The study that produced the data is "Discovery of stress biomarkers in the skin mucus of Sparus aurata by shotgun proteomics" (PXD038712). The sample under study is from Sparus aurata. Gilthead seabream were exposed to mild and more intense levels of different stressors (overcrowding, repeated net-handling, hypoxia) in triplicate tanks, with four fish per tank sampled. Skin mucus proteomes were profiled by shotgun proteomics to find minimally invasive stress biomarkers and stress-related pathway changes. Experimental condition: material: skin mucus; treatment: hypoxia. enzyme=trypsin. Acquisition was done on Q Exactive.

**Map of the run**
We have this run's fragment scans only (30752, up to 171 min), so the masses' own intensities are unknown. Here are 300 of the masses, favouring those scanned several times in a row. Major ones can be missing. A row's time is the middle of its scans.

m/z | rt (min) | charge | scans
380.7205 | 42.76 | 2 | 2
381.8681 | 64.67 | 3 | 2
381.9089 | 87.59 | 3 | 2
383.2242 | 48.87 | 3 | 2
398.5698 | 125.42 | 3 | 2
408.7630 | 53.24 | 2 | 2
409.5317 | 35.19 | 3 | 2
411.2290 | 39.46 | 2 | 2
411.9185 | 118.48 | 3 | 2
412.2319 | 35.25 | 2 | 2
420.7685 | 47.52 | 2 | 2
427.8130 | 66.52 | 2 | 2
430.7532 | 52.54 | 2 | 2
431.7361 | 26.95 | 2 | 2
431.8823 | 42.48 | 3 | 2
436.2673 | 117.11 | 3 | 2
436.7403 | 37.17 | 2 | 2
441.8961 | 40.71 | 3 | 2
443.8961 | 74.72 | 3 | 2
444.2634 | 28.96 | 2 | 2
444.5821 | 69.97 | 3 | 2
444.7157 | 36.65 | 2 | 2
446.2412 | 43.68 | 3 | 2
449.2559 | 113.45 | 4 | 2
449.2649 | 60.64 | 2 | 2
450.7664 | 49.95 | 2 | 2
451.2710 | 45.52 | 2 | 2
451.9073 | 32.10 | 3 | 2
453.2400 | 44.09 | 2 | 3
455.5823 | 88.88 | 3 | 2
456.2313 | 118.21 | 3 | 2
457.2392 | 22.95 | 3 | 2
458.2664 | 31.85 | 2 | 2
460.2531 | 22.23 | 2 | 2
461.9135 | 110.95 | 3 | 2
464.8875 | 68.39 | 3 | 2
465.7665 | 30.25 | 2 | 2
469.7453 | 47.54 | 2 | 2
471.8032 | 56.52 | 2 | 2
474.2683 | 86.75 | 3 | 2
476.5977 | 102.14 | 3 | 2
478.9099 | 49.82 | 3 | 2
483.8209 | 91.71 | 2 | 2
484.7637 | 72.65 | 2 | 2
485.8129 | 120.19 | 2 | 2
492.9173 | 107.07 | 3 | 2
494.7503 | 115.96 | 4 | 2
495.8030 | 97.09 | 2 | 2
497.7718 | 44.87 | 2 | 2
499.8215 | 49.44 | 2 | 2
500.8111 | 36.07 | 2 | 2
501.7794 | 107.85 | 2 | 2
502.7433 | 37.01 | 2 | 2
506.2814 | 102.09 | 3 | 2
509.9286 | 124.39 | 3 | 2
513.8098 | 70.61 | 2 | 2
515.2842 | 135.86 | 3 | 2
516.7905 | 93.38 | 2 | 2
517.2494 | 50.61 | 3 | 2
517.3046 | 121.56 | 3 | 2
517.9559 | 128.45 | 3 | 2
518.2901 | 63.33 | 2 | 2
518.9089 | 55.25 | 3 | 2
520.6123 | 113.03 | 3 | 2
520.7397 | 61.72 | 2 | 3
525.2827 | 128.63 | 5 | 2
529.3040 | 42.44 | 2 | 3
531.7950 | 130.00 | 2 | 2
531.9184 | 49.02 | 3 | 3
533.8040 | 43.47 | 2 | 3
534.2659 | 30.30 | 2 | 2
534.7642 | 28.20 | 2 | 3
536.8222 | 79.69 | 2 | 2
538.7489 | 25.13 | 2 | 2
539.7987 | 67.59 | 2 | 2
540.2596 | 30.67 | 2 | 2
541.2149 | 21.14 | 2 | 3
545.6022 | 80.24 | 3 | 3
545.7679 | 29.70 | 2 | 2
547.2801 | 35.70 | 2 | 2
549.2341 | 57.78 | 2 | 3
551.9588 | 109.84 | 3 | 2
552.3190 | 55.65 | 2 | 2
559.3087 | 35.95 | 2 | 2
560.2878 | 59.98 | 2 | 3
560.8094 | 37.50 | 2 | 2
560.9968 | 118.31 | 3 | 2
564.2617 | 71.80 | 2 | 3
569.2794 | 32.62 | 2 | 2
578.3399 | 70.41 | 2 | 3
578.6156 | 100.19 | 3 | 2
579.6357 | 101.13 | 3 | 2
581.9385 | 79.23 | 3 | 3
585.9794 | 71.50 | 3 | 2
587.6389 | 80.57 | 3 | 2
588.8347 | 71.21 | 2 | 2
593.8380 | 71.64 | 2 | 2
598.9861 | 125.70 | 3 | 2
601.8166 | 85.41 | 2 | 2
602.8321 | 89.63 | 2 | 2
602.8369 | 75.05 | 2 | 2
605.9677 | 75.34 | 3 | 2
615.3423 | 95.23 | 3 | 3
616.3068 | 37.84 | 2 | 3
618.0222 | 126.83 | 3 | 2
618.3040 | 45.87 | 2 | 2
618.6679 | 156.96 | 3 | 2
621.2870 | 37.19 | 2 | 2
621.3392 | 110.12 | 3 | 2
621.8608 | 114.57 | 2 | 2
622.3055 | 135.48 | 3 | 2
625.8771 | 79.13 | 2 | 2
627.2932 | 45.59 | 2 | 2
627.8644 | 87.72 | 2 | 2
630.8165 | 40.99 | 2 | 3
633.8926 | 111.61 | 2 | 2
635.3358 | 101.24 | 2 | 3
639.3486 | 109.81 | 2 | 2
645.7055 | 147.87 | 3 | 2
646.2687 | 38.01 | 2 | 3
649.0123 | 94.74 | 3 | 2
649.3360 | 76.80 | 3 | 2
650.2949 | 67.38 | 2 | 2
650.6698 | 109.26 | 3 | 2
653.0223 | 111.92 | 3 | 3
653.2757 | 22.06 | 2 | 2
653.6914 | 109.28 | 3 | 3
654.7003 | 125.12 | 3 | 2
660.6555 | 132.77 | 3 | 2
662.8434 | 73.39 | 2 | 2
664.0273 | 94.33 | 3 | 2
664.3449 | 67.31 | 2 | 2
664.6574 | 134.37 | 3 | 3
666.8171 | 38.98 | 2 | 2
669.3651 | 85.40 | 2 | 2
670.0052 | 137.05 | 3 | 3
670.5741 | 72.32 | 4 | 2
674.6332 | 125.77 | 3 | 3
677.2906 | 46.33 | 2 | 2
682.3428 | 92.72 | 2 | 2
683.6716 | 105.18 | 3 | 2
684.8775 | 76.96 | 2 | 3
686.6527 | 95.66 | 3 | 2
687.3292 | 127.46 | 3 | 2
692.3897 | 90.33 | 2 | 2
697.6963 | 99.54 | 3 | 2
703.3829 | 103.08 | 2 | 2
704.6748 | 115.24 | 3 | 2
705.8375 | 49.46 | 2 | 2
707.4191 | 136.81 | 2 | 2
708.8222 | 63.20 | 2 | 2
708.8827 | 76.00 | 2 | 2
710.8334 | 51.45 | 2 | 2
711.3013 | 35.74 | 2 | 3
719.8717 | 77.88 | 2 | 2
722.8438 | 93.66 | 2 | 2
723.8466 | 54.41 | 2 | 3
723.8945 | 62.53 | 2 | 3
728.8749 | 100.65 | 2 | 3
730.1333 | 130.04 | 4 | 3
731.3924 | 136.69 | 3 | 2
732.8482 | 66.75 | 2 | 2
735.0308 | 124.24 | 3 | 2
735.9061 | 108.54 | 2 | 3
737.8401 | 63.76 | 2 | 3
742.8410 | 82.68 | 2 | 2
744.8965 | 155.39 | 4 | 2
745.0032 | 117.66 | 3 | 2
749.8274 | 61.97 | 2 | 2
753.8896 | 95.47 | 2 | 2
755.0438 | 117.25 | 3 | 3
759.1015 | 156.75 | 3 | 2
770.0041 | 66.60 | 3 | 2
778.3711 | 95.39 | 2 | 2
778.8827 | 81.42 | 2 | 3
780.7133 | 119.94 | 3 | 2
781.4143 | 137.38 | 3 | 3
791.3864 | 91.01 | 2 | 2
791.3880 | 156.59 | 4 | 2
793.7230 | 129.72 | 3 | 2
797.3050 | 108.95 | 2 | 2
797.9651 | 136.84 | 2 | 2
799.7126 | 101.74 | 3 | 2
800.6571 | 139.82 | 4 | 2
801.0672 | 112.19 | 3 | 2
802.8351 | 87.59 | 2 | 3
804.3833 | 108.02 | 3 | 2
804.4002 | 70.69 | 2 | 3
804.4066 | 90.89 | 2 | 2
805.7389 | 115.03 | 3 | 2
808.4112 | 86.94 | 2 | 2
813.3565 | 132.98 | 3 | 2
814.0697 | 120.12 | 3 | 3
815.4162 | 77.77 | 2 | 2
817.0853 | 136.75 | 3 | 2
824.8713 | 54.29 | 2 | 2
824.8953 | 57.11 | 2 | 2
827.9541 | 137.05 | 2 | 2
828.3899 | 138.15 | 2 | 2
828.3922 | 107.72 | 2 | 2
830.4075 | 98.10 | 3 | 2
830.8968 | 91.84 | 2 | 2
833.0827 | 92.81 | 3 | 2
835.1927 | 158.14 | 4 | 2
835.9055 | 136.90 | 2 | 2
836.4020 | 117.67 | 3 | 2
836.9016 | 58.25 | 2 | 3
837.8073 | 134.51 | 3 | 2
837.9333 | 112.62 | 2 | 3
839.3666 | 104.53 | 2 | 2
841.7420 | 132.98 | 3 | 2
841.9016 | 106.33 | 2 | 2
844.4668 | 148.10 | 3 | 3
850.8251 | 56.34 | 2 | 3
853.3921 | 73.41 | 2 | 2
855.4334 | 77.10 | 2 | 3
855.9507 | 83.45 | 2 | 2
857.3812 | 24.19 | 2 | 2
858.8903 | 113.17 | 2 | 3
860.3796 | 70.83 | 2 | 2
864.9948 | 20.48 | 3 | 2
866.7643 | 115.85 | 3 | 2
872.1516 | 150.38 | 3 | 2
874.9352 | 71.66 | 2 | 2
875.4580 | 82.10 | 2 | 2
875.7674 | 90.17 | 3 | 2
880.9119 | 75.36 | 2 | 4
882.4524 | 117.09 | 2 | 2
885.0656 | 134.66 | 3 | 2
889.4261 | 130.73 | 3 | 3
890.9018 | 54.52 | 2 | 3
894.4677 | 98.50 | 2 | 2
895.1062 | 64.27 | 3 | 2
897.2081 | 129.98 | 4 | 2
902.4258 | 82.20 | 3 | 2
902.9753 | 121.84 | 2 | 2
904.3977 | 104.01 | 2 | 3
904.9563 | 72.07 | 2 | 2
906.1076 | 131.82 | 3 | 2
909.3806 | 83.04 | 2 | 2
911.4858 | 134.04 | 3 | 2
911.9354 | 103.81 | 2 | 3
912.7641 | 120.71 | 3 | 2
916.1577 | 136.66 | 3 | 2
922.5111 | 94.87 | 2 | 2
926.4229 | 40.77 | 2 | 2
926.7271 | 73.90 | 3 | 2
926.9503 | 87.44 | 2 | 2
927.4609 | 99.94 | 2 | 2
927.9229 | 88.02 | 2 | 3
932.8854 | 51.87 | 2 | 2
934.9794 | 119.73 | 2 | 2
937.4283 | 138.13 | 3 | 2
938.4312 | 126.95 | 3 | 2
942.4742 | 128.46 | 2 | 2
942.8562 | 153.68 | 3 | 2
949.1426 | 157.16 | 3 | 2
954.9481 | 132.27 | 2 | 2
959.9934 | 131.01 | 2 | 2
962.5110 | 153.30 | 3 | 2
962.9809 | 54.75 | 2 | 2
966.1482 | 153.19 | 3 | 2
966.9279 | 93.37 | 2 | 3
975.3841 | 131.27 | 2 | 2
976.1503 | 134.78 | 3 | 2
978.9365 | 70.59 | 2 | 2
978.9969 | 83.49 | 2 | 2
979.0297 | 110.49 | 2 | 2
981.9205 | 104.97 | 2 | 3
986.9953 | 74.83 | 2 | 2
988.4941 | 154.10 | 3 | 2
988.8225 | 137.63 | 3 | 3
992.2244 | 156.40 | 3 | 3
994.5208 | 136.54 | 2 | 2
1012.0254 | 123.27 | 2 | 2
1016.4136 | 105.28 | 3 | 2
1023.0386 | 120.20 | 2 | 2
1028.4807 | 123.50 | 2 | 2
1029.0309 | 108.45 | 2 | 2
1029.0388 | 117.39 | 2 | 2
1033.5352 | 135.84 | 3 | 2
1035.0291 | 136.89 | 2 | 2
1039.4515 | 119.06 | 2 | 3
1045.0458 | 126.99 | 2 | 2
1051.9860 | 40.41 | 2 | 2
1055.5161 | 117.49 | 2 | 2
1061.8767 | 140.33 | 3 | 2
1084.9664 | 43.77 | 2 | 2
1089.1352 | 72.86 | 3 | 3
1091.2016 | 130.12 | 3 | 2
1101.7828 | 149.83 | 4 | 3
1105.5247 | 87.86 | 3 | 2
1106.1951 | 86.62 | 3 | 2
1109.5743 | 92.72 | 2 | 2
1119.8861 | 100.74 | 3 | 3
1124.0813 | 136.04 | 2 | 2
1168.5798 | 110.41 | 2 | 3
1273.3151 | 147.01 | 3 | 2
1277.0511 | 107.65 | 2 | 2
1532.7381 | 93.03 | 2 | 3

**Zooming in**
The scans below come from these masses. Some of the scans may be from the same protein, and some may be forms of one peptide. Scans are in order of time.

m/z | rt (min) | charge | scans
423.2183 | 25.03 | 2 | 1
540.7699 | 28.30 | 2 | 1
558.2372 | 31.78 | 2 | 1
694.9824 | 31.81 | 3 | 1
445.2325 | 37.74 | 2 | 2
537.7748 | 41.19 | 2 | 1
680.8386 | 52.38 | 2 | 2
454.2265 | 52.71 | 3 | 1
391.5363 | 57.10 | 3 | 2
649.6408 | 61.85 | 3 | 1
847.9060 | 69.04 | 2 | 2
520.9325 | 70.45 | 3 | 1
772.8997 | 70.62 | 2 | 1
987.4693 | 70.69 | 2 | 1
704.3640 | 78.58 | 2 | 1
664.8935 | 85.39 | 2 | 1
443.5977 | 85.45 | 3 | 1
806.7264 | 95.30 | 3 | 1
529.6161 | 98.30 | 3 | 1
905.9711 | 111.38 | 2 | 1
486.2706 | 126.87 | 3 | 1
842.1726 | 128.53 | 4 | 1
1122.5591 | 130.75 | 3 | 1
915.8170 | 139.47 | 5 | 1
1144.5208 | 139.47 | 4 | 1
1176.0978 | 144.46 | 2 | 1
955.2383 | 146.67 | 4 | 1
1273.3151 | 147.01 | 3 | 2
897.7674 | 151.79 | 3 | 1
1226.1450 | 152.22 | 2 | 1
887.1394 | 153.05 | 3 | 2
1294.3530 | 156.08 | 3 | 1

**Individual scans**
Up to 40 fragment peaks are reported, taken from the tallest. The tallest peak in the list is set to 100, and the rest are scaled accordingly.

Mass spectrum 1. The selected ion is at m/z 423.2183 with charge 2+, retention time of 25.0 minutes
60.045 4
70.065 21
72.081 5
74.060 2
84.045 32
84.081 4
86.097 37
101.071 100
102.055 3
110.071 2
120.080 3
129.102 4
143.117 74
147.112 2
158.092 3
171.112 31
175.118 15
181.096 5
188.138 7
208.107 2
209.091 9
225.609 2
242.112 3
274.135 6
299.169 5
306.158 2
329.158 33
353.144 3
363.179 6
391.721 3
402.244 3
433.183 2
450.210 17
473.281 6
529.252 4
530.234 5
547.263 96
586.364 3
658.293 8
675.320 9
Peaks accounted for: 60.045 -> S immonium | 70.065 -> P immonium | 84.045 -> Q-17 immonium | 86.097 -> L/I immonium | 101.071 -> Q immonium | 143.117 -> a2 | 158.092 -> y1-17 | 171.112 -> b2 | 175.118 -> y1 | 225.609 -> y4^2 | 242.112 -> internal PSG | 274.135 -> y5^2 | 299.169 -> b3 | 306.158 -> y2 | 329.158 -> y6-18^2 | 363.179 -> y3 | 433.183 -> y4-17 | 450.210 -> y4 | 529.252 -> y5-18 | 530.234 -> y5-17 | 547.263 -> y5 | 658.293 -> y6-17 | 675.320 -> y6
Putative peptide: GLQPSGMR - firm, 99%

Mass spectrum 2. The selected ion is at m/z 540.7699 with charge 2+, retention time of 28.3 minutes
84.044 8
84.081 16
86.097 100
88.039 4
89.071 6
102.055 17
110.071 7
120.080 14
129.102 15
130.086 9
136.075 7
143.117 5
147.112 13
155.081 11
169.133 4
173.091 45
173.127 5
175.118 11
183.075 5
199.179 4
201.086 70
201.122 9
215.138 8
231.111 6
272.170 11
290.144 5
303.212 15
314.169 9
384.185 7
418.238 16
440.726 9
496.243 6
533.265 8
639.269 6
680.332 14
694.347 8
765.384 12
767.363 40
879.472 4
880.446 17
Peaks accounted for: 84.044 -> E-18 immonium | 84.081 -> K-17 immonium | 86.097 -> L/I immonium | 88.039 -> D immonium | 102.055 -> E immonium | 120.080 -> F immonium | 129.102 -> y1-18 | 130.086 -> y1-17 | 147.112 -> y1 | 173.091 -> a2 | 173.127 -> internal IS-28 | 183.075 -> b2-18 | 201.086 -> b2 | 201.122 -> internal IS | 303.212 -> y2 | 314.169 -> b3 | 384.185 -> y6^2 | 418.238 -> y3 | 440.726 -> y7^2 | 496.243 -> y8-18^2 | 533.265 -> y4 | 680.332 -> y5 | 767.363 -> y6 | 880.446 -> y7
Putative peptide: AEISFDDRK - firm, 99%

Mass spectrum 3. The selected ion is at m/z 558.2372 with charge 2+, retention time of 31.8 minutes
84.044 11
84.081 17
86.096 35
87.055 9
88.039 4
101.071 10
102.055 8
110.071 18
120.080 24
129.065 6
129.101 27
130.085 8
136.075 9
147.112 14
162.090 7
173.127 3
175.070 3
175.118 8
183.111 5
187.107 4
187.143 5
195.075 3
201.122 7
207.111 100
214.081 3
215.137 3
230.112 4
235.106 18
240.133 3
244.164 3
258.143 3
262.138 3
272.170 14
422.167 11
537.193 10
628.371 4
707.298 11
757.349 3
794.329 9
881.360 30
Peaks accounted for: 84.081 -> K-17 immonium | 86.096 -> L/I immonium | 88.039 -> D immonium | 120.080 -> F immonium | 129.101 -> y1-18 | 130.085 -> y1-17 | 147.112 -> y1 | 175.070 -> internal SS | 207.111 -> a2 | 235.106 -> b2 | 240.133 -> internal SGI-18 | 258.143 -> internal SGI | 262.138 -> y2 | 422.167 -> y3 | 537.193 -> y4 | 707.298 -> y6 | 794.329 -> y7 | 881.360 -> y8
Putative peptide: SFSSGIDC[Carbamidomethyl]DK - firm, 99%

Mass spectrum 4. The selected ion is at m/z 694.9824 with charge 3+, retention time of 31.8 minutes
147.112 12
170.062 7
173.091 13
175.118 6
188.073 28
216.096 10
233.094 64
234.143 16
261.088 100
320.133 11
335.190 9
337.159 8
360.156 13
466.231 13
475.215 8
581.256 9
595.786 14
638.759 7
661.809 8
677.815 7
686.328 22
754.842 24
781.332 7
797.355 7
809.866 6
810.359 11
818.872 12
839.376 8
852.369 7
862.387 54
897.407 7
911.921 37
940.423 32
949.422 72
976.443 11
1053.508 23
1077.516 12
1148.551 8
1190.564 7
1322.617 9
Peaks accounted for: 147.112 -> y1 | 216.096 -> internal SQ | 233.094 -> a2 | 234.143 -> y2 | 261.088 -> b2 | 335.190 -> y3 | 360.156 -> b3 | 466.231 -> y4 | 475.215 -> y9^2 | 581.256 -> y5 | 661.809 -> y13^2 | 754.842 -> y15^2 | 781.332 -> y7 | 809.866 -> y16-18^2 | 810.359 -> y16-17^2 | 818.872 -> y16^2 | 852.369 -> y8 | 862.387 -> y17^2 | 911.921 -> y18^2 | 949.422 -> y9 | 976.443 -> y19^2 | 1077.516 -> y10 | 1148.551 -> y11 | 1322.617 -> y13
Putative peptide: MEVSQGESSAKPAAEDMTSK - firm, 99%

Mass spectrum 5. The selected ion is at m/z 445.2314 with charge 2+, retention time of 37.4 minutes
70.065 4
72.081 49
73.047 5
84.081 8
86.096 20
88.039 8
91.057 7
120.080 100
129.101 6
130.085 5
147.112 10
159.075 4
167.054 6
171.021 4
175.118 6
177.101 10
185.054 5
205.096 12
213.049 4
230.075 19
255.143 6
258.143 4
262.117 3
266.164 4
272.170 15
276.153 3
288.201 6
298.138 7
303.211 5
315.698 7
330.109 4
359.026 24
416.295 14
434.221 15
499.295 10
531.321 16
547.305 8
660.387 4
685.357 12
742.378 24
Peaks accounted for: 70.065 -> P immonium | 86.096 -> L/I immonium | 120.080 -> F immonium | 175.118 -> y1 | 177.101 -> a2 | 205.096 -> b2 | 255.143 -> y2-17 | 262.117 -> b3 | 272.170 -> y2 | 499.295 -> y4 | 685.357 -> y6 | 742.378 -> y7
Putative peptide: FGGENIPR - firm, 99%

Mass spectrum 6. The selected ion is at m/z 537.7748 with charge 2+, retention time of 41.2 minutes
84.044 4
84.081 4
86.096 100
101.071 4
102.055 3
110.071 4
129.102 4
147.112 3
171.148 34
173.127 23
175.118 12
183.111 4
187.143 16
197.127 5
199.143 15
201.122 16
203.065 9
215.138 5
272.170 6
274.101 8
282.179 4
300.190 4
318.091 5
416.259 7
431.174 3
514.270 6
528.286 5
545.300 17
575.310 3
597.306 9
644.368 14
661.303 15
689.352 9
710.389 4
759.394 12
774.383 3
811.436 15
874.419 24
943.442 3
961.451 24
Peaks accounted for: 86.096 -> L/I immonium | 173.127 -> a2 | 175.118 -> y1 | 183.111 -> b2-18 | 201.122 -> b2 | 203.065 -> internal SD | 318.091 -> internal SDD | 431.174 -> b4 | 644.368 -> y6 | 759.394 -> y7 | 874.419 -> y8 | 943.442 -> y9-18 | 961.451 -> y9
Putative peptide: LSDDIGALDR - firm, 99%

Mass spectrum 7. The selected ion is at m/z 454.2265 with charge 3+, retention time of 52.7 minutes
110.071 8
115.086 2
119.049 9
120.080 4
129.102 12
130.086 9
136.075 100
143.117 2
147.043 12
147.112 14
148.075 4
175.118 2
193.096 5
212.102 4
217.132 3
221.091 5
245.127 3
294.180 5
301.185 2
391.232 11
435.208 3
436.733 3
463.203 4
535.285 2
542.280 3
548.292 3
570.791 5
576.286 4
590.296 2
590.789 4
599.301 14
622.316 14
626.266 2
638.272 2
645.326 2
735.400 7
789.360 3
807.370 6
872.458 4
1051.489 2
Peaks accounted for: 110.071 -> H immonium | 120.080 -> F immonium | 129.102 -> y1-18 | 130.086 -> y1-17 | 136.075 -> Y immonium | 147.112 -> y1 | 193.096 -> a2 | 212.102 -> internal PN | 217.132 -> internal PF-28 | 221.091 -> b2 | 245.127 -> internal PF | 294.180 -> y2 | 391.232 -> y3 | 436.733 -> y8^2 | 535.285 -> y5 | 542.280 -> y10^2 | 570.791 -> y11^2 | 590.296 -> y12-18^2 | 590.789 -> y12-17^2 | 599.301 -> y12^2 | 622.316 -> y6 | 626.266 -> b6 | 735.400 -> y7 | 872.458 -> y8
Putative peptide: YGGPNHISGSPFK - firm, 99%

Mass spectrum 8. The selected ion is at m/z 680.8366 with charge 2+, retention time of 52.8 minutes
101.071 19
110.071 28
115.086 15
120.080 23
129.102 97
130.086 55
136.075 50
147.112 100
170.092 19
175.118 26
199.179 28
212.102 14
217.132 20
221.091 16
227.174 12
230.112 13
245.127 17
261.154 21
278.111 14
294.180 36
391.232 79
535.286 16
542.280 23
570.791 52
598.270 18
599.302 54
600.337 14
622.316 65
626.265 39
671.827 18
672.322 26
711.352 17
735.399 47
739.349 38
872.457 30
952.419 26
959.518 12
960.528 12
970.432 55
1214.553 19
The same neutral mass as scan 7, at another charge and at about the same time. Shared peaks include that scan's y3, y5, y6, y7, y8, y10^2, y11^2 and y12^2.
Peaks accounted for: 110.071 -> H immonium | 120.080 -> F immonium | 129.102 -> y1-18 | 130.086 -> y1-17 | 136.075 -> Y immonium | 147.112 -> y1 | 212.102 -> internal PN | 217.132 -> internal PF-28 | 221.091 -> b2 | 245.127 -> internal PF | 278.111 -> b3 | 294.180 -> y2 | 391.232 -> y3 | 535.286 -> y5 | 542.280 -> y10^2 | 570.791 -> y11^2 | 598.270 -> a6 | 599.302 -> y12^2 | 622.316 -> y6 | 626.265 -> b6 | 671.827 -> prec-18^2 | 672.322 -> prec-17^2 | 711.352 -> a7 | 735.399 -> y7 | 739.349 -> b7 | 872.457 -> y8 | 952.419 -> b10-18 | 970.432 -> b10 | 1214.553 -> b12
Putative peptide: YGGPNHISGSPFK - firm, 99%

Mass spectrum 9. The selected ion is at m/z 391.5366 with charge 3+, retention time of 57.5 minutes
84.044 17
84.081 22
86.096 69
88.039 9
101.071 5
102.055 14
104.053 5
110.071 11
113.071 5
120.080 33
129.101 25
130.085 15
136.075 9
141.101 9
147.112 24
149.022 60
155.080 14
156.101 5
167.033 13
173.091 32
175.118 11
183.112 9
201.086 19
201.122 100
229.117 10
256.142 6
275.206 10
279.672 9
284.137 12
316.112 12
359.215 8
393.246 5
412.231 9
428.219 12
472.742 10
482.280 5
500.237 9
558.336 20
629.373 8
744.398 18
Peaks accounted for: 84.044 -> E-18 immonium | 84.081 -> K-17 immonium | 86.096 -> L/I immonium | 88.039 -> a1 | 102.055 -> E immonium | 129.101 -> y1-18 | 130.085 -> y1-17 | 147.112 -> y1 | 173.091 -> internal AE-28 | 201.086 -> internal AE | 201.122 -> a2 | 229.117 -> b2 | 256.142 -> internal PW-28 | 275.206 -> y2 | 279.672 -> y4^2 | 284.137 -> internal PW | 316.112 -> internal AED | 412.231 -> internal PWK | 428.219 -> y7-18^2 | 472.742 -> y8^2 | 558.336 -> y4 | 629.373 -> y5 | 744.398 -> y6
Putative peptide: DLAEDAPWKK - firm, 99%

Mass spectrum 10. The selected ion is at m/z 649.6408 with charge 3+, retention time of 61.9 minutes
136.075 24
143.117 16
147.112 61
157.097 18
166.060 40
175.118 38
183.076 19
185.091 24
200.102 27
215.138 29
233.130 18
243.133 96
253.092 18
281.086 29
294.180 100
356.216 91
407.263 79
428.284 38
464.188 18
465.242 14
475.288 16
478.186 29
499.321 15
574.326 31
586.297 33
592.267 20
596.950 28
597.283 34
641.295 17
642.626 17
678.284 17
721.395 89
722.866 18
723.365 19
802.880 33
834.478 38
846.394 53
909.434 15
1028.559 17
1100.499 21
Peaks accounted for: 175.118 -> y1 | 200.102 -> internal GAA | 574.326 -> y6 | 596.950 -> y18^3 | 597.283 -> y18^3+i | 678.284 -> b14-18^2 | 721.395 -> y7 | 722.866 -> y15^2 | 723.365 -> y15^2+i | 802.880 -> y16^2 | 834.478 -> y8 | 846.394 -> y17^2 | 1028.559 -> y10
Putative peptide: SAPSC[Carbamidomethyl]GSGNTGHIFGAATVR - good, 90%

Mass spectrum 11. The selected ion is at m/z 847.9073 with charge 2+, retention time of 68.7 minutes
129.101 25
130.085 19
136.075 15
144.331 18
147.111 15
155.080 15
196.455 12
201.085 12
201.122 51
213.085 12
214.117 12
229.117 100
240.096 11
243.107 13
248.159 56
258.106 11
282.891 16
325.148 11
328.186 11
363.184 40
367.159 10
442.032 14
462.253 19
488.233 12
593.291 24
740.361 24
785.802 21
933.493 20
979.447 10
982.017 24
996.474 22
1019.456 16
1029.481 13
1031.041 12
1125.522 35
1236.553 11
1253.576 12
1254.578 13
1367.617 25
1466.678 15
Peaks accounted for: 129.101 -> y1-18 | 130.085 -> y1-17 | 147.111 -> y1 | 201.122 -> a2 | 214.117 -> internal VN | 229.117 -> b2 | 240.096 -> internal QE-18 | 243.107 -> internal NQ | 248.159 -> y2 | 258.106 -> internal QE | 328.186 -> b3 | 363.184 -> y3 | 462.253 -> y4 | 593.291 -> y5 | 740.361 -> y6 | 979.447 -> y8-17 | 996.474 -> y8 | 1125.522 -> y9 | 1236.553 -> y10-17 | 1253.576 -> y10 | 1254.578 -> y10+i | 1367.617 -> y11 | 1466.678 -> y12
Putative peptide: VEVNQEQQFMVDTK - firm, 99%

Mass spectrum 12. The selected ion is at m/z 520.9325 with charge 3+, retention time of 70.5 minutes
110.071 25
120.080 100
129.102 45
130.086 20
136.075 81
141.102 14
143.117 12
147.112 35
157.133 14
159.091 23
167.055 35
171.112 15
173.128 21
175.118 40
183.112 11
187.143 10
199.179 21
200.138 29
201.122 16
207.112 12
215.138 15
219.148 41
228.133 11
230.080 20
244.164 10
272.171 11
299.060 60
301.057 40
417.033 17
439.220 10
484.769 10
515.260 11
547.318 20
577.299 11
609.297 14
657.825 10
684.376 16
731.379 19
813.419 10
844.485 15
Peaks accounted for: 110.071 -> H immonium | 120.080 -> F immonium | 175.118 -> y1 | 219.148 -> a2 | 515.260 -> prec-17^3 | 547.318 -> y5 | 577.299 -> y11-64^2 | 609.297 -> y11^2 | 657.825 -> y12^2 | 684.376 -> y6
Putative peptide: FVPTEM[Oxidation]GVHSVSVR - good, 90%

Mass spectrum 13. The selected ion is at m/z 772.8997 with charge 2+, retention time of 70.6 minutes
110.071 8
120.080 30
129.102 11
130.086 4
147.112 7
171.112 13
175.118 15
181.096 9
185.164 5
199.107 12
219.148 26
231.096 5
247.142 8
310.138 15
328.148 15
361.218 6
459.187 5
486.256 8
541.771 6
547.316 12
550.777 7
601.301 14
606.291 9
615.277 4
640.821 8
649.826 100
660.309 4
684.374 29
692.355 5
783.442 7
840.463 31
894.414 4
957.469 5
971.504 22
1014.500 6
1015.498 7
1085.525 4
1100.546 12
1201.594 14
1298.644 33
Compared with scan 12, the neutral mass is about 15.99 Da lighter. Recurring here: that scan's y1, y5 and y6. Moved by the same mass, divided by the ion's charge: that scan's y11^2 to 601.301, y12^2 to 649.826.
Peaks accounted for: 110.071 -> H immonium | 120.080 -> F immonium | 171.112 -> internal PT-28 | 175.118 -> y1 | 181.096 -> internal PT-18 | 199.107 -> internal PT | 219.148 -> a2 | 231.096 -> internal TE | 247.142 -> b2 | 310.138 -> internal PTE-18 | 328.148 -> internal PTE | 361.218 -> y3 | 459.187 -> internal PTEM | 486.256 -> y9^2 | 541.771 -> y10-18^2 | 547.316 -> y5 | 550.777 -> y10^2 | 601.301 -> y11^2 | 615.277 -> internal PTEMGV | 640.821 -> y12-18^2 | 649.826 -> y12^2 | 684.374 -> y6 | 783.442 -> y7 | 840.463 -> y8 | 971.504 -> y9 | 1100.546 -> y10 | 1201.594 -> y11 | 1298.644 -> y12
Putative peptide: FVPTEMGVHSVSVR - firm, 99%

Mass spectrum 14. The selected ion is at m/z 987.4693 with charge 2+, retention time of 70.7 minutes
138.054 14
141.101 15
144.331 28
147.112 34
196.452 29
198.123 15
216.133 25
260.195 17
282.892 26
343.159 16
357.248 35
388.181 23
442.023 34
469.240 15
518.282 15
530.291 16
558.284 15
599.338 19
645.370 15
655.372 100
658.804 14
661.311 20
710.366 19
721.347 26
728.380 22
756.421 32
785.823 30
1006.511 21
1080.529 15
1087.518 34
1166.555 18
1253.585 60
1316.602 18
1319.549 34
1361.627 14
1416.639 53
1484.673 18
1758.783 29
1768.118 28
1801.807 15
Peaks accounted for: 147.112 -> y1 | 198.123 -> b2-18 | 216.133 -> b2 | 260.195 -> y2 | 343.159 -> internal GDGL | 357.248 -> y3 | 388.181 -> b4 | 530.291 -> a6 | 558.284 -> b6 | 655.372 -> y6 | 721.347 -> b7 | 756.421 -> y7 | 1006.511 -> y9 | 1166.555 -> y10 | 1253.585 -> y11 | 1319.549 -> b12 | 1416.639 -> y12 | 1758.783 -> y16
Putative peptide: SKGDGLYSC[Carbamidomethyl]SYTPNSPLK - firm, 99%

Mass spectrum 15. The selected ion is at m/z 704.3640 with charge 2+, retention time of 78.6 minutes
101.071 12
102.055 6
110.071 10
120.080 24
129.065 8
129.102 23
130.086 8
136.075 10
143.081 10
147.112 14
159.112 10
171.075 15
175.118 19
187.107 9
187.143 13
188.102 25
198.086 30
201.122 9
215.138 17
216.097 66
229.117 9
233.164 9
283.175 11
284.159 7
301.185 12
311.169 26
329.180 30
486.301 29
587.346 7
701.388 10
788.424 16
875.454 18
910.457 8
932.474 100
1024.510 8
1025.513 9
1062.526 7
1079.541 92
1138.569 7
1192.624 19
Peaks accounted for: 120.080 -> F immonium | 175.118 -> y1 | 187.143 -> internal TL-28 | 188.102 -> a2 | 198.086 -> b2-18 | 215.138 -> internal TL | 216.097 -> b2 | 301.185 -> a3 | 311.169 -> b3-18 | 329.180 -> b3 | 486.301 -> y4 | 587.346 -> y5 | 701.388 -> y6 | 788.424 -> y7 | 875.454 -> y8 | 932.474 -> y9 | 1079.541 -> y10 | 1192.624 -> y11
Putative peptide: NTLFGSSNTPLTR - firm, 99%

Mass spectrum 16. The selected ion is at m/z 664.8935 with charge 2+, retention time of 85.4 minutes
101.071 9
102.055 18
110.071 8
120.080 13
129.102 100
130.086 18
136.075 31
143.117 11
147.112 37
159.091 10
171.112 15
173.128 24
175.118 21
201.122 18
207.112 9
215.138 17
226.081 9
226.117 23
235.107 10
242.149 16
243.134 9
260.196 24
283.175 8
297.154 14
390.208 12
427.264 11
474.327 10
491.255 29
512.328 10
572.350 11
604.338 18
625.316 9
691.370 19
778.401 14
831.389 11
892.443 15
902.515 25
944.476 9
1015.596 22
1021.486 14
Peaks accounted for: 129.102 -> y1-18 | 130.086 -> y1-17 | 147.112 -> y1 | 260.196 -> y2 | 297.154 -> b3-17 | 427.264 -> b4 | 474.327 -> y4 | 572.350 -> y10^2 | 902.515 -> y8 | 1015.596 -> y9
Putative peptide: ANKLDDVVTIIK - firm, 99%

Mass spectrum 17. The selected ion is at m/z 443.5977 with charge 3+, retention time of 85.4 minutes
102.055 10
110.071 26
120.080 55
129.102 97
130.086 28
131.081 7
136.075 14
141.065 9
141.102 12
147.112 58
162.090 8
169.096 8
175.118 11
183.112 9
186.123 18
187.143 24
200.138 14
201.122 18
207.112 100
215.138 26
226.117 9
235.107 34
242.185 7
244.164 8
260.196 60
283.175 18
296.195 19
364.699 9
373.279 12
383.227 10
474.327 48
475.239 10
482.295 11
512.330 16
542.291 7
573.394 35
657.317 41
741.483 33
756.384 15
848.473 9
Same neutral mass as scan 16, in a different charge state and at about the same time. The peaks in common include that scan's y1, y2 and y4.
Peaks accounted for: 129.102 -> y1-18 | 130.086 -> y1-17 | 147.112 -> y1 | 187.143 -> y3^2 | 242.185 -> y2-18 | 260.196 -> y2 | 373.279 -> y3 | 474.327 -> y4 | 542.291 -> b5 | 573.394 -> y5 | 657.317 -> b6 | 756.384 -> b7
Putative peptide: ANKLDDVVTIIK - firm, 98%

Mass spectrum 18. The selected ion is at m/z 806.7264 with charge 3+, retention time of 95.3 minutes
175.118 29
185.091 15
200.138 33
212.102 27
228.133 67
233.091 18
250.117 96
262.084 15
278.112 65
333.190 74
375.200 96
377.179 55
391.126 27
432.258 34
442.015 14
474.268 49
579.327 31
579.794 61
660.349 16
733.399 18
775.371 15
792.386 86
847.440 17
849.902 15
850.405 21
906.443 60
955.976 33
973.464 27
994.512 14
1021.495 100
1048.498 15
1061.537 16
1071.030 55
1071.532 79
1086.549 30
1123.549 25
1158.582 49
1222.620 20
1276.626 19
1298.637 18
Peaks accounted for: 175.118 -> y1 | 185.091 -> internal SP | 250.117 -> a2 | 278.112 -> b2 | 377.179 -> b3 | 775.371 -> y7 | 792.386 -> y14^2 | 849.902 -> y15^2 | 850.405 -> y15^2+i | 906.443 -> y16^2 | 955.976 -> y17^2 | 973.464 -> y9 | 1021.495 -> y18^2 | 1071.030 -> y19^2 | 1071.532 -> y19^2+i | 1086.549 -> y10
Putative peptide: NYVMVLDERPDLPTSSSPQNR - firm, 99%

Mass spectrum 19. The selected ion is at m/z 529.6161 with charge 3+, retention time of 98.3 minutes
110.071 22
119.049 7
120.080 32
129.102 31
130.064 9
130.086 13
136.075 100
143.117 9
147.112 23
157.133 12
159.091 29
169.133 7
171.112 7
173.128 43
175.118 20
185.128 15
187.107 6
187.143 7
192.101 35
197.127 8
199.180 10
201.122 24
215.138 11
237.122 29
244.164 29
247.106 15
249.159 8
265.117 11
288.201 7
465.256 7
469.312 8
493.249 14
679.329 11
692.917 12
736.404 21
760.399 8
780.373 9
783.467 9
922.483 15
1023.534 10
Peaks accounted for: 110.071 -> H immonium | 129.102 -> y1-18 | 130.086 -> y1-17 | 136.075 -> Y immonium | 147.112 -> y1 | 159.091 -> W immonium | 173.128 -> internal TV-28 | 187.107 -> internal VS | 187.143 -> internal IT-28 | 197.127 -> internal IT-18 | 201.122 -> internal TV | 215.138 -> internal IT | 237.122 -> a2 | 244.164 -> y2 | 247.106 -> b2-18 | 265.117 -> b2 | 736.404 -> y7 | 922.483 -> y8 | 1023.534 -> y9
Putative peptide: YTVSITWGGQHIPK - good, 90%

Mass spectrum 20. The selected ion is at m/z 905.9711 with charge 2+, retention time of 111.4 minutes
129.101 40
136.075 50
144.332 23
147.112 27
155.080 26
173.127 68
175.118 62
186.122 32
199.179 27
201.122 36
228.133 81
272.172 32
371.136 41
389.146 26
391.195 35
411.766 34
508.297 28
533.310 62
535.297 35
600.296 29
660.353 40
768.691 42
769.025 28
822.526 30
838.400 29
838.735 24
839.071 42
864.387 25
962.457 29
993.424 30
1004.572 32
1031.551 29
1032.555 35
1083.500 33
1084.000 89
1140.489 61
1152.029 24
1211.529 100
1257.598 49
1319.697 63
Peaks accounted for: 129.101 -> y1-18 | 136.075 -> Y immonium | 147.112 -> y1 | 228.133 -> b2 | 391.195 -> b3 | 660.353 -> y12^2 | 1004.572 -> y9 | 1319.697 -> y12
Putative peptide: VQYTPM[Oxidation]APGNYLISIK - good, 90%

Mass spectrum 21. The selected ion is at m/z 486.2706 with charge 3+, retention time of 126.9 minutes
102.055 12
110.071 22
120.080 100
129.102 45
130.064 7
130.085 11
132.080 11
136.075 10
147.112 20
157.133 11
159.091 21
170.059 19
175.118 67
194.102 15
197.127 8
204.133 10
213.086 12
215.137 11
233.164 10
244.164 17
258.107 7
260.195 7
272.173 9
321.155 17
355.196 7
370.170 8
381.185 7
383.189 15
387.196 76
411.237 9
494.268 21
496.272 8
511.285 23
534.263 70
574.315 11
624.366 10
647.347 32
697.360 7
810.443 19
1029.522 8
Peaks accounted for: 120.080 -> F immonium | 159.091 -> W immonium | 175.118 -> y1 | 194.102 -> y3^2 | 213.086 -> internal PD | 272.173 -> a2 | 370.170 -> y3-17 | 383.189 -> internal PDGL | 387.196 -> y3 | 411.237 -> b3-17 | 496.272 -> internal PDGLI | 534.263 -> y4 | 647.347 -> y5 | 697.360 -> b6 | 810.443 -> b7 | 1029.522 -> y9
Putative peptide: WLKPDGLIFPDR - firm, 99%

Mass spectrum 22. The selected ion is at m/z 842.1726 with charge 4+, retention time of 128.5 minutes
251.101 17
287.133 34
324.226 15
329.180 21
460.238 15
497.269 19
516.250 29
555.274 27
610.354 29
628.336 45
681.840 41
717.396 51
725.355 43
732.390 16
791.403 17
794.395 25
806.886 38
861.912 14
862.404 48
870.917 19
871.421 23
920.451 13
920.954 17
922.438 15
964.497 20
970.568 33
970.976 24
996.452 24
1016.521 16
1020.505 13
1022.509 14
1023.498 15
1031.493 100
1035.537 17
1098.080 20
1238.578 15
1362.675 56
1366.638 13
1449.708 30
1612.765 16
Peaks accounted for: 251.101 -> internal YS | 287.133 -> b3 | 324.226 -> internal PLI | 329.180 -> internal TVQ | 497.269 -> b5 | 610.354 -> b6 | 681.840 -> y12^2 | 725.355 -> y13^2 | 794.395 -> y6 | 806.886 -> y14^2 | 861.912 -> y15-18^2 | 862.404 -> y15-17^2 | 870.917 -> y15^2 | 871.421 -> y15^2+i | 920.451 -> y16^2 | 920.954 -> y16^2+i | 964.497 -> y8 | 970.976 -> y17^2 | 1020.505 -> y18^2 | 1035.537 -> y9 | 1362.675 -> y12 | 1449.708 -> y13 | 1612.765 -> y14
Putative peptide: SAQPLITDNLDGTVTVQYSPTEAGLHEMHIK - good, 90%

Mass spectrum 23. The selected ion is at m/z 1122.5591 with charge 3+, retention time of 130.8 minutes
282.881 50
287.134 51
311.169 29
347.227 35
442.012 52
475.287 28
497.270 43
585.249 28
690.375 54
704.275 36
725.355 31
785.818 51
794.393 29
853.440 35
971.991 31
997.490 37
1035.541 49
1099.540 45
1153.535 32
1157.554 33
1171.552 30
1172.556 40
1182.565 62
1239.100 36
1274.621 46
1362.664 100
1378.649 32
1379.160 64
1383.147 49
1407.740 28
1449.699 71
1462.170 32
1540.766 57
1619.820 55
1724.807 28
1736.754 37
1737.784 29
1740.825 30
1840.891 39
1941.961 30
The same neutral mass as scan 22, in a different charge state, but 2 min later. Recurring here: scan 22's b3, b5, y6, y9, y12, y13 and y13^2.
Peaks accounted for: 287.134 -> b3 | 497.270 -> b5 | 725.355 -> y13^2 | 794.393 -> y6 | 1035.541 -> y9 | 1099.540 -> y20^2 | 1362.664 -> y12 | 1378.649 -> y25^2 | 1379.160 -> y25^2+i | 1449.699 -> y13 | 1740.825 -> y15
Putative peptide: SAQPLITDNLDGTVTVQYSPTEAGLHEMHIK - good, 90%

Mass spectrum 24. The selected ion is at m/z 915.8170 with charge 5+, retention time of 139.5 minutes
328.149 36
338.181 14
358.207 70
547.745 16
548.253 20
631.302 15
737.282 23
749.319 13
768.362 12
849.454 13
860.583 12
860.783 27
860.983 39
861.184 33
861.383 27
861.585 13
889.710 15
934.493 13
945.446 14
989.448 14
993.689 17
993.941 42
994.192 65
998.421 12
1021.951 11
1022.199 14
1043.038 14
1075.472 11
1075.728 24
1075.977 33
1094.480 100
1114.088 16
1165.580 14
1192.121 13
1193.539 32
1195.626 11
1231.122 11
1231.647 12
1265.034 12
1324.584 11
Peaks accounted for: 328.149 -> internal PTE | 338.181 -> internal HVT | 358.207 -> y3 | 547.745 -> y10^2 | 631.302 -> y6 | 768.362 -> y7 | 860.583 -> y38^5 | 860.783 -> y38^5+i | 860.983 -> y38^5+2i | 861.184 -> y38^5+3i | 945.446 -> y17^2 | 1094.480 -> y10 | 1193.539 -> y11 | 1324.584 -> y35^3
Putative peptide: YLPTEPGEYAIHVTC[Carbamidomethyl]DEEDIEHSPFMAHIVPDNHASDPNK - tentative, 60%

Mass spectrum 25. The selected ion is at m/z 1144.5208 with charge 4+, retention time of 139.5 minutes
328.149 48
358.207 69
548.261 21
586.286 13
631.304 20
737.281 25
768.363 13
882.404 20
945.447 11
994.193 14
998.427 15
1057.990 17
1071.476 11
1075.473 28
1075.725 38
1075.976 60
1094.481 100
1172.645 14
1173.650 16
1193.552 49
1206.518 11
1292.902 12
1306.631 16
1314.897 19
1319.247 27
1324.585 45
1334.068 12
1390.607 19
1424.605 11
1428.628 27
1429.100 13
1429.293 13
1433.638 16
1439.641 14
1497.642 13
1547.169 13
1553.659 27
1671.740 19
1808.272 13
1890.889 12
Peaks accounted for: 328.149 -> internal PTE | 358.207 -> y3 | 586.286 -> b5-18 | 631.304 -> y6 | 768.363 -> y7 | 882.404 -> y8 | 945.447 -> y17^2 | 1075.473 -> y38^4 | 1075.725 -> y38^4+i | 1075.976 -> y38^4+2i | 1094.481 -> y10 | 1193.552 -> y11 | 1306.631 -> y12 | 1324.585 -> y35^3 | 1433.638 -> y38^3
Putative peptide: YLPTEPGEYAIHVTC[Carbamidomethyl]DEEDIEHSPFMAHIVPDNHASDPNK - good, 90%

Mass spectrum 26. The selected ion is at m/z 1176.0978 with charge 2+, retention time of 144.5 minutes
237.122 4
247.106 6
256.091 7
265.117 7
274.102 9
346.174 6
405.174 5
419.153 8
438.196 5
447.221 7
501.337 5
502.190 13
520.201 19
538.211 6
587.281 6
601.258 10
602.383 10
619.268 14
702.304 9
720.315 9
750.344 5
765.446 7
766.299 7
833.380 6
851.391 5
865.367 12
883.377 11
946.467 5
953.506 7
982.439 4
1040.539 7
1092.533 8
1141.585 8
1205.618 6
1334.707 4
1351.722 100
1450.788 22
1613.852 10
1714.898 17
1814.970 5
Peaks accounted for: 237.122 -> internal TY-28 | 247.106 -> internal TY-18 | 256.091 -> b3-18 | 265.117 -> internal TY | 274.102 -> b3 | 419.153 -> b4-18 | 501.337 -> y4 | 520.201 -> b5-18 | 538.211 -> b5 | 587.281 -> internal PLTSGM | 602.383 -> y5 | 619.268 -> b6-18 | 720.315 -> b7-18 | 765.446 -> y6 | 883.377 -> b8-18 | 953.506 -> y8 | 982.439 -> b9-18 | 1040.539 -> y9 | 1141.585 -> y10 | 1351.722 -> y12 | 1450.788 -> y13 | 1613.852 -> y14 | 1714.898 -> y15
Putative peptide: DGTYTVTYVPLTSGMYTLQLK - firm, 99%

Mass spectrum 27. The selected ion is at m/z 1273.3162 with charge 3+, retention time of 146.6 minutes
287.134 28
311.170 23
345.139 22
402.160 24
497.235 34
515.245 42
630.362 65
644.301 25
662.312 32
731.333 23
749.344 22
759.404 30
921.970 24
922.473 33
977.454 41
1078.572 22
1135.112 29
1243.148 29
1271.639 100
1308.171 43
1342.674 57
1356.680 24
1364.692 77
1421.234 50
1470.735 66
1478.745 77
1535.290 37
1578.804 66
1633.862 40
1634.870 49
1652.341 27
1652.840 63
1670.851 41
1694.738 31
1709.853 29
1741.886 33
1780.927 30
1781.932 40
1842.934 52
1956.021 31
Peaks accounted for: 287.134 -> internal GSAA | 311.170 -> b4-18 | 345.139 -> internal NET | 497.235 -> b6-18 | 515.245 -> b6 | 630.362 -> y5 | 644.301 -> b7-18 | 662.312 -> b7 | 731.333 -> b8-18 | 749.344 -> b8 | 759.404 -> y6 | 921.970 -> y17^2 | 922.473 -> y17^2+i | 977.454 -> b10 | 1078.572 -> y20^2 | 1135.112 -> y21^2 | 1243.148 -> y23^2 | 1271.639 -> y11 | 1342.674 -> y12 | 1364.692 -> y25^2 | 1421.234 -> y26^2 | 1470.735 -> y13 | 1478.745 -> y27^2 | 1535.290 -> y28^2 | 1578.804 -> y29^2 | 1652.341 -> y30^2 | 1652.840 -> y15-18 | 1670.851 -> y15 | 1709.853 -> y31^2 | 1741.886 -> y16 | 1842.934 -> y17 | 1956.021 -> y18
Putative peptide: LGSAADFSLDINETDLSLLTASIQAPSGRDEPC[Carbamidomethyl]LLK - firm, 99%

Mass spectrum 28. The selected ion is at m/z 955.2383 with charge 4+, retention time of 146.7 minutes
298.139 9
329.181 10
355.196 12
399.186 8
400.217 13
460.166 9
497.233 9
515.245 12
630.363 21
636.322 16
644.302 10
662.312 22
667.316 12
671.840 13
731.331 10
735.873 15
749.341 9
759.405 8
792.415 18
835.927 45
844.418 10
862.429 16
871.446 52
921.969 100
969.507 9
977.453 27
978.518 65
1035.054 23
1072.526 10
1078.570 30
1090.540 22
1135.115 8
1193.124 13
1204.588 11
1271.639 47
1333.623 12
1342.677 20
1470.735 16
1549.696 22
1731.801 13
Same neutral mass as scan 27, at another charge and at about the same time. Recurring here: that scan's y5, y6, y11, y12, y13, y17^2, y20^2 and y21^2.
Peaks accounted for: 329.181 -> b4 | 400.217 -> b5 | 460.166 -> internal NETD | 497.233 -> b6-18 | 515.245 -> b6 | 630.363 -> y5 | 636.322 -> y11^2 | 644.302 -> b7-18 | 662.312 -> b7 | 671.840 -> y12^2 | 731.331 -> b8-18 | 735.873 -> y13^2 | 749.341 -> b8 | 759.405 -> y6 | 792.415 -> y14^2 | 835.927 -> y15^2 | 844.418 -> b9-18 | 862.429 -> b9 | 871.446 -> y16^2 | 921.969 -> y17^2 | 969.507 -> y18-18^2 | 977.453 -> b10 | 978.518 -> y18^2 | 1035.054 -> y19^2 | 1072.526 -> b11-18 | 1078.570 -> y20^2 | 1090.540 -> b11 | 1135.115 -> y21^2 | 1204.588 -> b12 | 1271.639 -> y11 | 1333.623 -> b13 | 1342.677 -> y12 | 1470.735 -> y13 | 1549.696 -> b15 | 1731.801 -> b17-18
Putative peptide: LGSAADFSLDINETDLSLLTASIQAPSGRDEPC[Carbamidomethyl]LLK - firm, 99%

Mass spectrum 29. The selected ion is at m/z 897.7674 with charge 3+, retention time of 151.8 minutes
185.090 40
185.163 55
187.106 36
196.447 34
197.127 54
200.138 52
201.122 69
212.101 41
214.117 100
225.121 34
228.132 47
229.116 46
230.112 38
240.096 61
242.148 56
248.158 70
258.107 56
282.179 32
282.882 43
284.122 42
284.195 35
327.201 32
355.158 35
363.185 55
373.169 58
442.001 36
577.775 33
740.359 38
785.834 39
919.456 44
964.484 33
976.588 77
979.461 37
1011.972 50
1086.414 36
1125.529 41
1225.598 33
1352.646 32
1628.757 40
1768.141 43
Against scan 11, this peptide measures about 996.48 Da heavier. Recurring here: scan 11's y2, y3, y6 and y9. Moved by the same mass: scan 11's b2 to 1225.598 (b11 here).
Peaks accounted for: 214.117 -> b2 | 248.158 -> y2 | 327.201 -> b3 | 363.185 -> y3 | 740.359 -> y6 | 1011.972 -> y17^2 | 1125.529 -> y9 | 1225.598 -> b11
Putative peptide: VNLDNLDGRVEVNQEQQFMVDTK - good, 90%

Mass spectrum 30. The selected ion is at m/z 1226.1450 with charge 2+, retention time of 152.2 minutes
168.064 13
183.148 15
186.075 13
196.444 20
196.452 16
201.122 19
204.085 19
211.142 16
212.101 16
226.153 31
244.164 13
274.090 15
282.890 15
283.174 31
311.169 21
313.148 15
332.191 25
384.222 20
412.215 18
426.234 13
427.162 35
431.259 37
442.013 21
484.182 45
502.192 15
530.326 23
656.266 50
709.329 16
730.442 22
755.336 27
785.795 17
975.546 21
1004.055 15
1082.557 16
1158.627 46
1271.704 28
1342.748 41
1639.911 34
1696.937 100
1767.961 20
Peaks accounted for: 201.122 -> y2-17 | 212.101 -> internal GPG | 311.169 -> internal GPGV | 313.148 -> internal TGPG | 332.191 -> y3 | 384.222 -> internal VVNA | 427.162 -> b4-18 | 431.259 -> y4 | 484.182 -> b5-18 | 502.192 -> b5 | 530.326 -> y5 | 656.266 -> b7 | 730.442 -> y7 | 755.336 -> b8 | 975.546 -> y20^2 | 1004.055 -> y21^2 | 1158.627 -> y11 | 1271.704 -> y12 | 1342.748 -> y13 | 1639.911 -> y16 | 1696.937 -> y17
Putative peptide: C[Pyro-carbamidomethyl]TVTGPGVGPTVAIGEELSLVVNAK - fair, 70%

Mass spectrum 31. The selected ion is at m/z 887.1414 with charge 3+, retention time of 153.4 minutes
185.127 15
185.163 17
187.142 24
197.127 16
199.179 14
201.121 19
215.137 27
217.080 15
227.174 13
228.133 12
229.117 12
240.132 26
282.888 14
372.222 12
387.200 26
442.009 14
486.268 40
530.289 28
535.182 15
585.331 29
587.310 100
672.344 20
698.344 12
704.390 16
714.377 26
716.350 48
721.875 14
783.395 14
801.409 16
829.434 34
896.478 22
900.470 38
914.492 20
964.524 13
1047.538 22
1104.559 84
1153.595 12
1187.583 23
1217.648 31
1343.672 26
Peaks accounted for: 185.127 -> internal AI | 201.121 -> y2-17 | 217.080 -> internal ES | 229.117 -> internal VE | 240.132 -> b3 | 387.200 -> b4 | 486.268 -> b5 | 530.289 -> y5 | 585.331 -> b6 | 587.310 -> y6 | 698.344 -> y7-18 | 714.377 -> b7 | 716.350 -> y7 | 783.395 -> b8-18 | 801.409 -> b8 | 829.434 -> y8 | 896.478 -> b9-18 | 900.470 -> y9 | 914.492 -> b9 | 1047.538 -> y10 | 1104.559 -> y11 | 1187.583 -> b12 | 1217.648 -> y12 | 1343.672 -> b14
Putative peptide: PAAFVVESIGTDVGVLGFAIEGPSQAK - firm, 99%

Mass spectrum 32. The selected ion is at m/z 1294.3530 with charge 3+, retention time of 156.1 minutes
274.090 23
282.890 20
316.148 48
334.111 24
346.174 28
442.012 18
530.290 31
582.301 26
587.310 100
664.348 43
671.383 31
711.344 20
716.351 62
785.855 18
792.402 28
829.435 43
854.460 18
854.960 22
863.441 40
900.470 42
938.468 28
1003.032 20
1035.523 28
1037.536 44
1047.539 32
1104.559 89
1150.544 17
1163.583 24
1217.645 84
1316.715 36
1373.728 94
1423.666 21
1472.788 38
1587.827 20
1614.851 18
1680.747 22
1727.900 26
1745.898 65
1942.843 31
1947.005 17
Compared with scan 31, this peptide measures about 1221.63 Da heavier. Recurring here: scan 31's y5, y6, y7, y8, y9, y10, y11 and y12.
Peaks accounted for: 316.148 -> internal VES | 530.290 -> y5 | 582.301 -> b6 | 587.310 -> y6 | 711.344 -> b7 | 716.351 -> y7 | 829.435 -> y8 | 854.460 -> b18^2 | 854.960 -> b18^2+i | 900.470 -> y9 | 938.468 -> b10 | 1003.032 -> b21-18^2 | 1037.536 -> b11 | 1047.539 -> y10 | 1104.559 -> y11 | 1217.645 -> y12 | 1316.715 -> y13 | 1373.728 -> y14 | 1472.788 -> y15 | 1587.827 -> y16 | 1727.900 -> y18-18 | 1745.898 -> y18
Putative peptide: AWGPGLEGGIVGKPAAFVVESIGTDVGVLGFAIEGPSQAK - good, 90%
Likely interfering peptide: LSYVALDFEQEMQTAAQSSTLEK, 2+, precursor 1295.12. Ions: 664.348 -> y6 | 792.402 -> y7 | 863.441 -> y8 | 1035.523 -> y10 | 1163.583 -> y11 | 1423.666 -> y13

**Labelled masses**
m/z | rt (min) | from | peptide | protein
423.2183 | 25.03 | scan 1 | GLQPSGMR | FLNB
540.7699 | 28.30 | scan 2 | AEISFDDRK | FLNB
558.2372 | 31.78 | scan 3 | SFSSGIDC[Carbamidomethyl]DK | Eosinophil peroxidase-like (A0A671V1D3)
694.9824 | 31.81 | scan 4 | MEVSQGESSAKPAAEDMTSK | PRMT1
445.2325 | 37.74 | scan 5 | FGGENIPR | FLNB
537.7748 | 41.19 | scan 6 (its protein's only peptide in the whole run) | LSDDIGALDR | USF1 (rests on one peptide)
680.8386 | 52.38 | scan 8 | YGGPNHISGSPFK | FLNB
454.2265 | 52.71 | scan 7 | YGGPNHISGSPFK | FLNB
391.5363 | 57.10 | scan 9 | DLAEDAPWKK | FLNB
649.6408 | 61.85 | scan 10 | SAPSC[Carbamidomethyl]GSGNTGHIFGAATVR | a variant or close relative of Eosinophil peroxidase-like (A0A671V1D3)
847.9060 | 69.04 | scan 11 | VEVNQEQQFMVDTK | FLNB
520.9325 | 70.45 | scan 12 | FVPTEM[Oxidation]GVHSVSVR | FLNB
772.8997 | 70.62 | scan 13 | FVPTEMGVHSVSVR | FLNB
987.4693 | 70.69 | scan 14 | SKGDGLYSC[Carbamidomethyl]SYTPNSPLK | a variant or close relative of FLNB
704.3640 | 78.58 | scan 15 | NTLFGSSNTPLTR | Eosinophil peroxidase-like (A0A671V1D3)
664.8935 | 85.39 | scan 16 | ANKLDDVVTIIK | PRMT1
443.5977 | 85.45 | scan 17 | ANKLDDVVTIIK | PRMT1
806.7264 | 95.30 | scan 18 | NYVMVLDERPDLPTSSSPQNR | NCK2
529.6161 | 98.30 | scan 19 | YTVSITWGGQHIPK | FLNB
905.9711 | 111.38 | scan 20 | VQYTPM[Oxidation]APGNYLISIK | FLNB
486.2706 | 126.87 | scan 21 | WLKPDGLIFPDR | PRMT1
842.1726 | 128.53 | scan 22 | SAQPLITDNLDGTVTVQYSPTEAGLHEMHIK | FLNB
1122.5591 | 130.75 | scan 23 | SAQPLITDNLDGTVTVQYSPTEAGLHEMHIK | FLNB
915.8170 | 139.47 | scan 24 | YLPTEPGEYAIHVTC[Carbamidomethyl]DEEDIEHSPFMAHIVPDNHASDPNK (uncertain) | FLNB, if the peptide is right
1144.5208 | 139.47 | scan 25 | YLPTEPGEYAIHVTC[Carbamidomethyl]DEEDIEHSPFMAHIVPDNHASDPNK | FLNB
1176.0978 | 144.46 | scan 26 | DGTYTVTYVPLTSGMYTLQLK | FLNB
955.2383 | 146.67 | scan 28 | LGSAADFSLDINETDLSLLTASIQAPSGRDEPC[Carbamidomethyl]LLK | FLNB
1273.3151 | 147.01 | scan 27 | LGSAADFSLDINETDLSLLTASIQAPSGRDEPC[Carbamidomethyl]LLK | FLNB
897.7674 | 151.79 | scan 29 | VNLDNLDGRVEVNQEQQFMVDTK | FLNB
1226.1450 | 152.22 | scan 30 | C[Pyro-carbamidomethyl]TVTGPGVGPTVAIGEELSLVVNAK (uncertain) | FLNB, if the peptide is right
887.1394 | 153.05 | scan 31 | PAAFVVESIGTDVGVLGFAIEGPSQAK | FLNB
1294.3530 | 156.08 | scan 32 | AWGPGLEGGIVGKPAAFVVESIGTDVGVLGFAIEGPSQAK | FLNB

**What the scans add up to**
- Scans 1, 2, 5, 7, 8, 9, 11, 12, 13, 14, 19, 20, 22, 23, 25, 26, 27, 28, 29, 31 and 32: 17 peptides of Filamin B (FLNB, A0A671XU40) or of its close relatives. Scans 24 and 30 may belong here too.
- Scans 3, 10 and 15: 3 peptides of Eosinophil peroxidase-like (LOC115581872, A0A671V1D3) or of its close relatives.
- Scans 4, 16, 17 and 21: 3 peptides of type I protein arginine methyltransferase (PRMT1, A0A671YIK0). These scans cover residues 8-27, 109-120 and 161-172 of its 348 residues.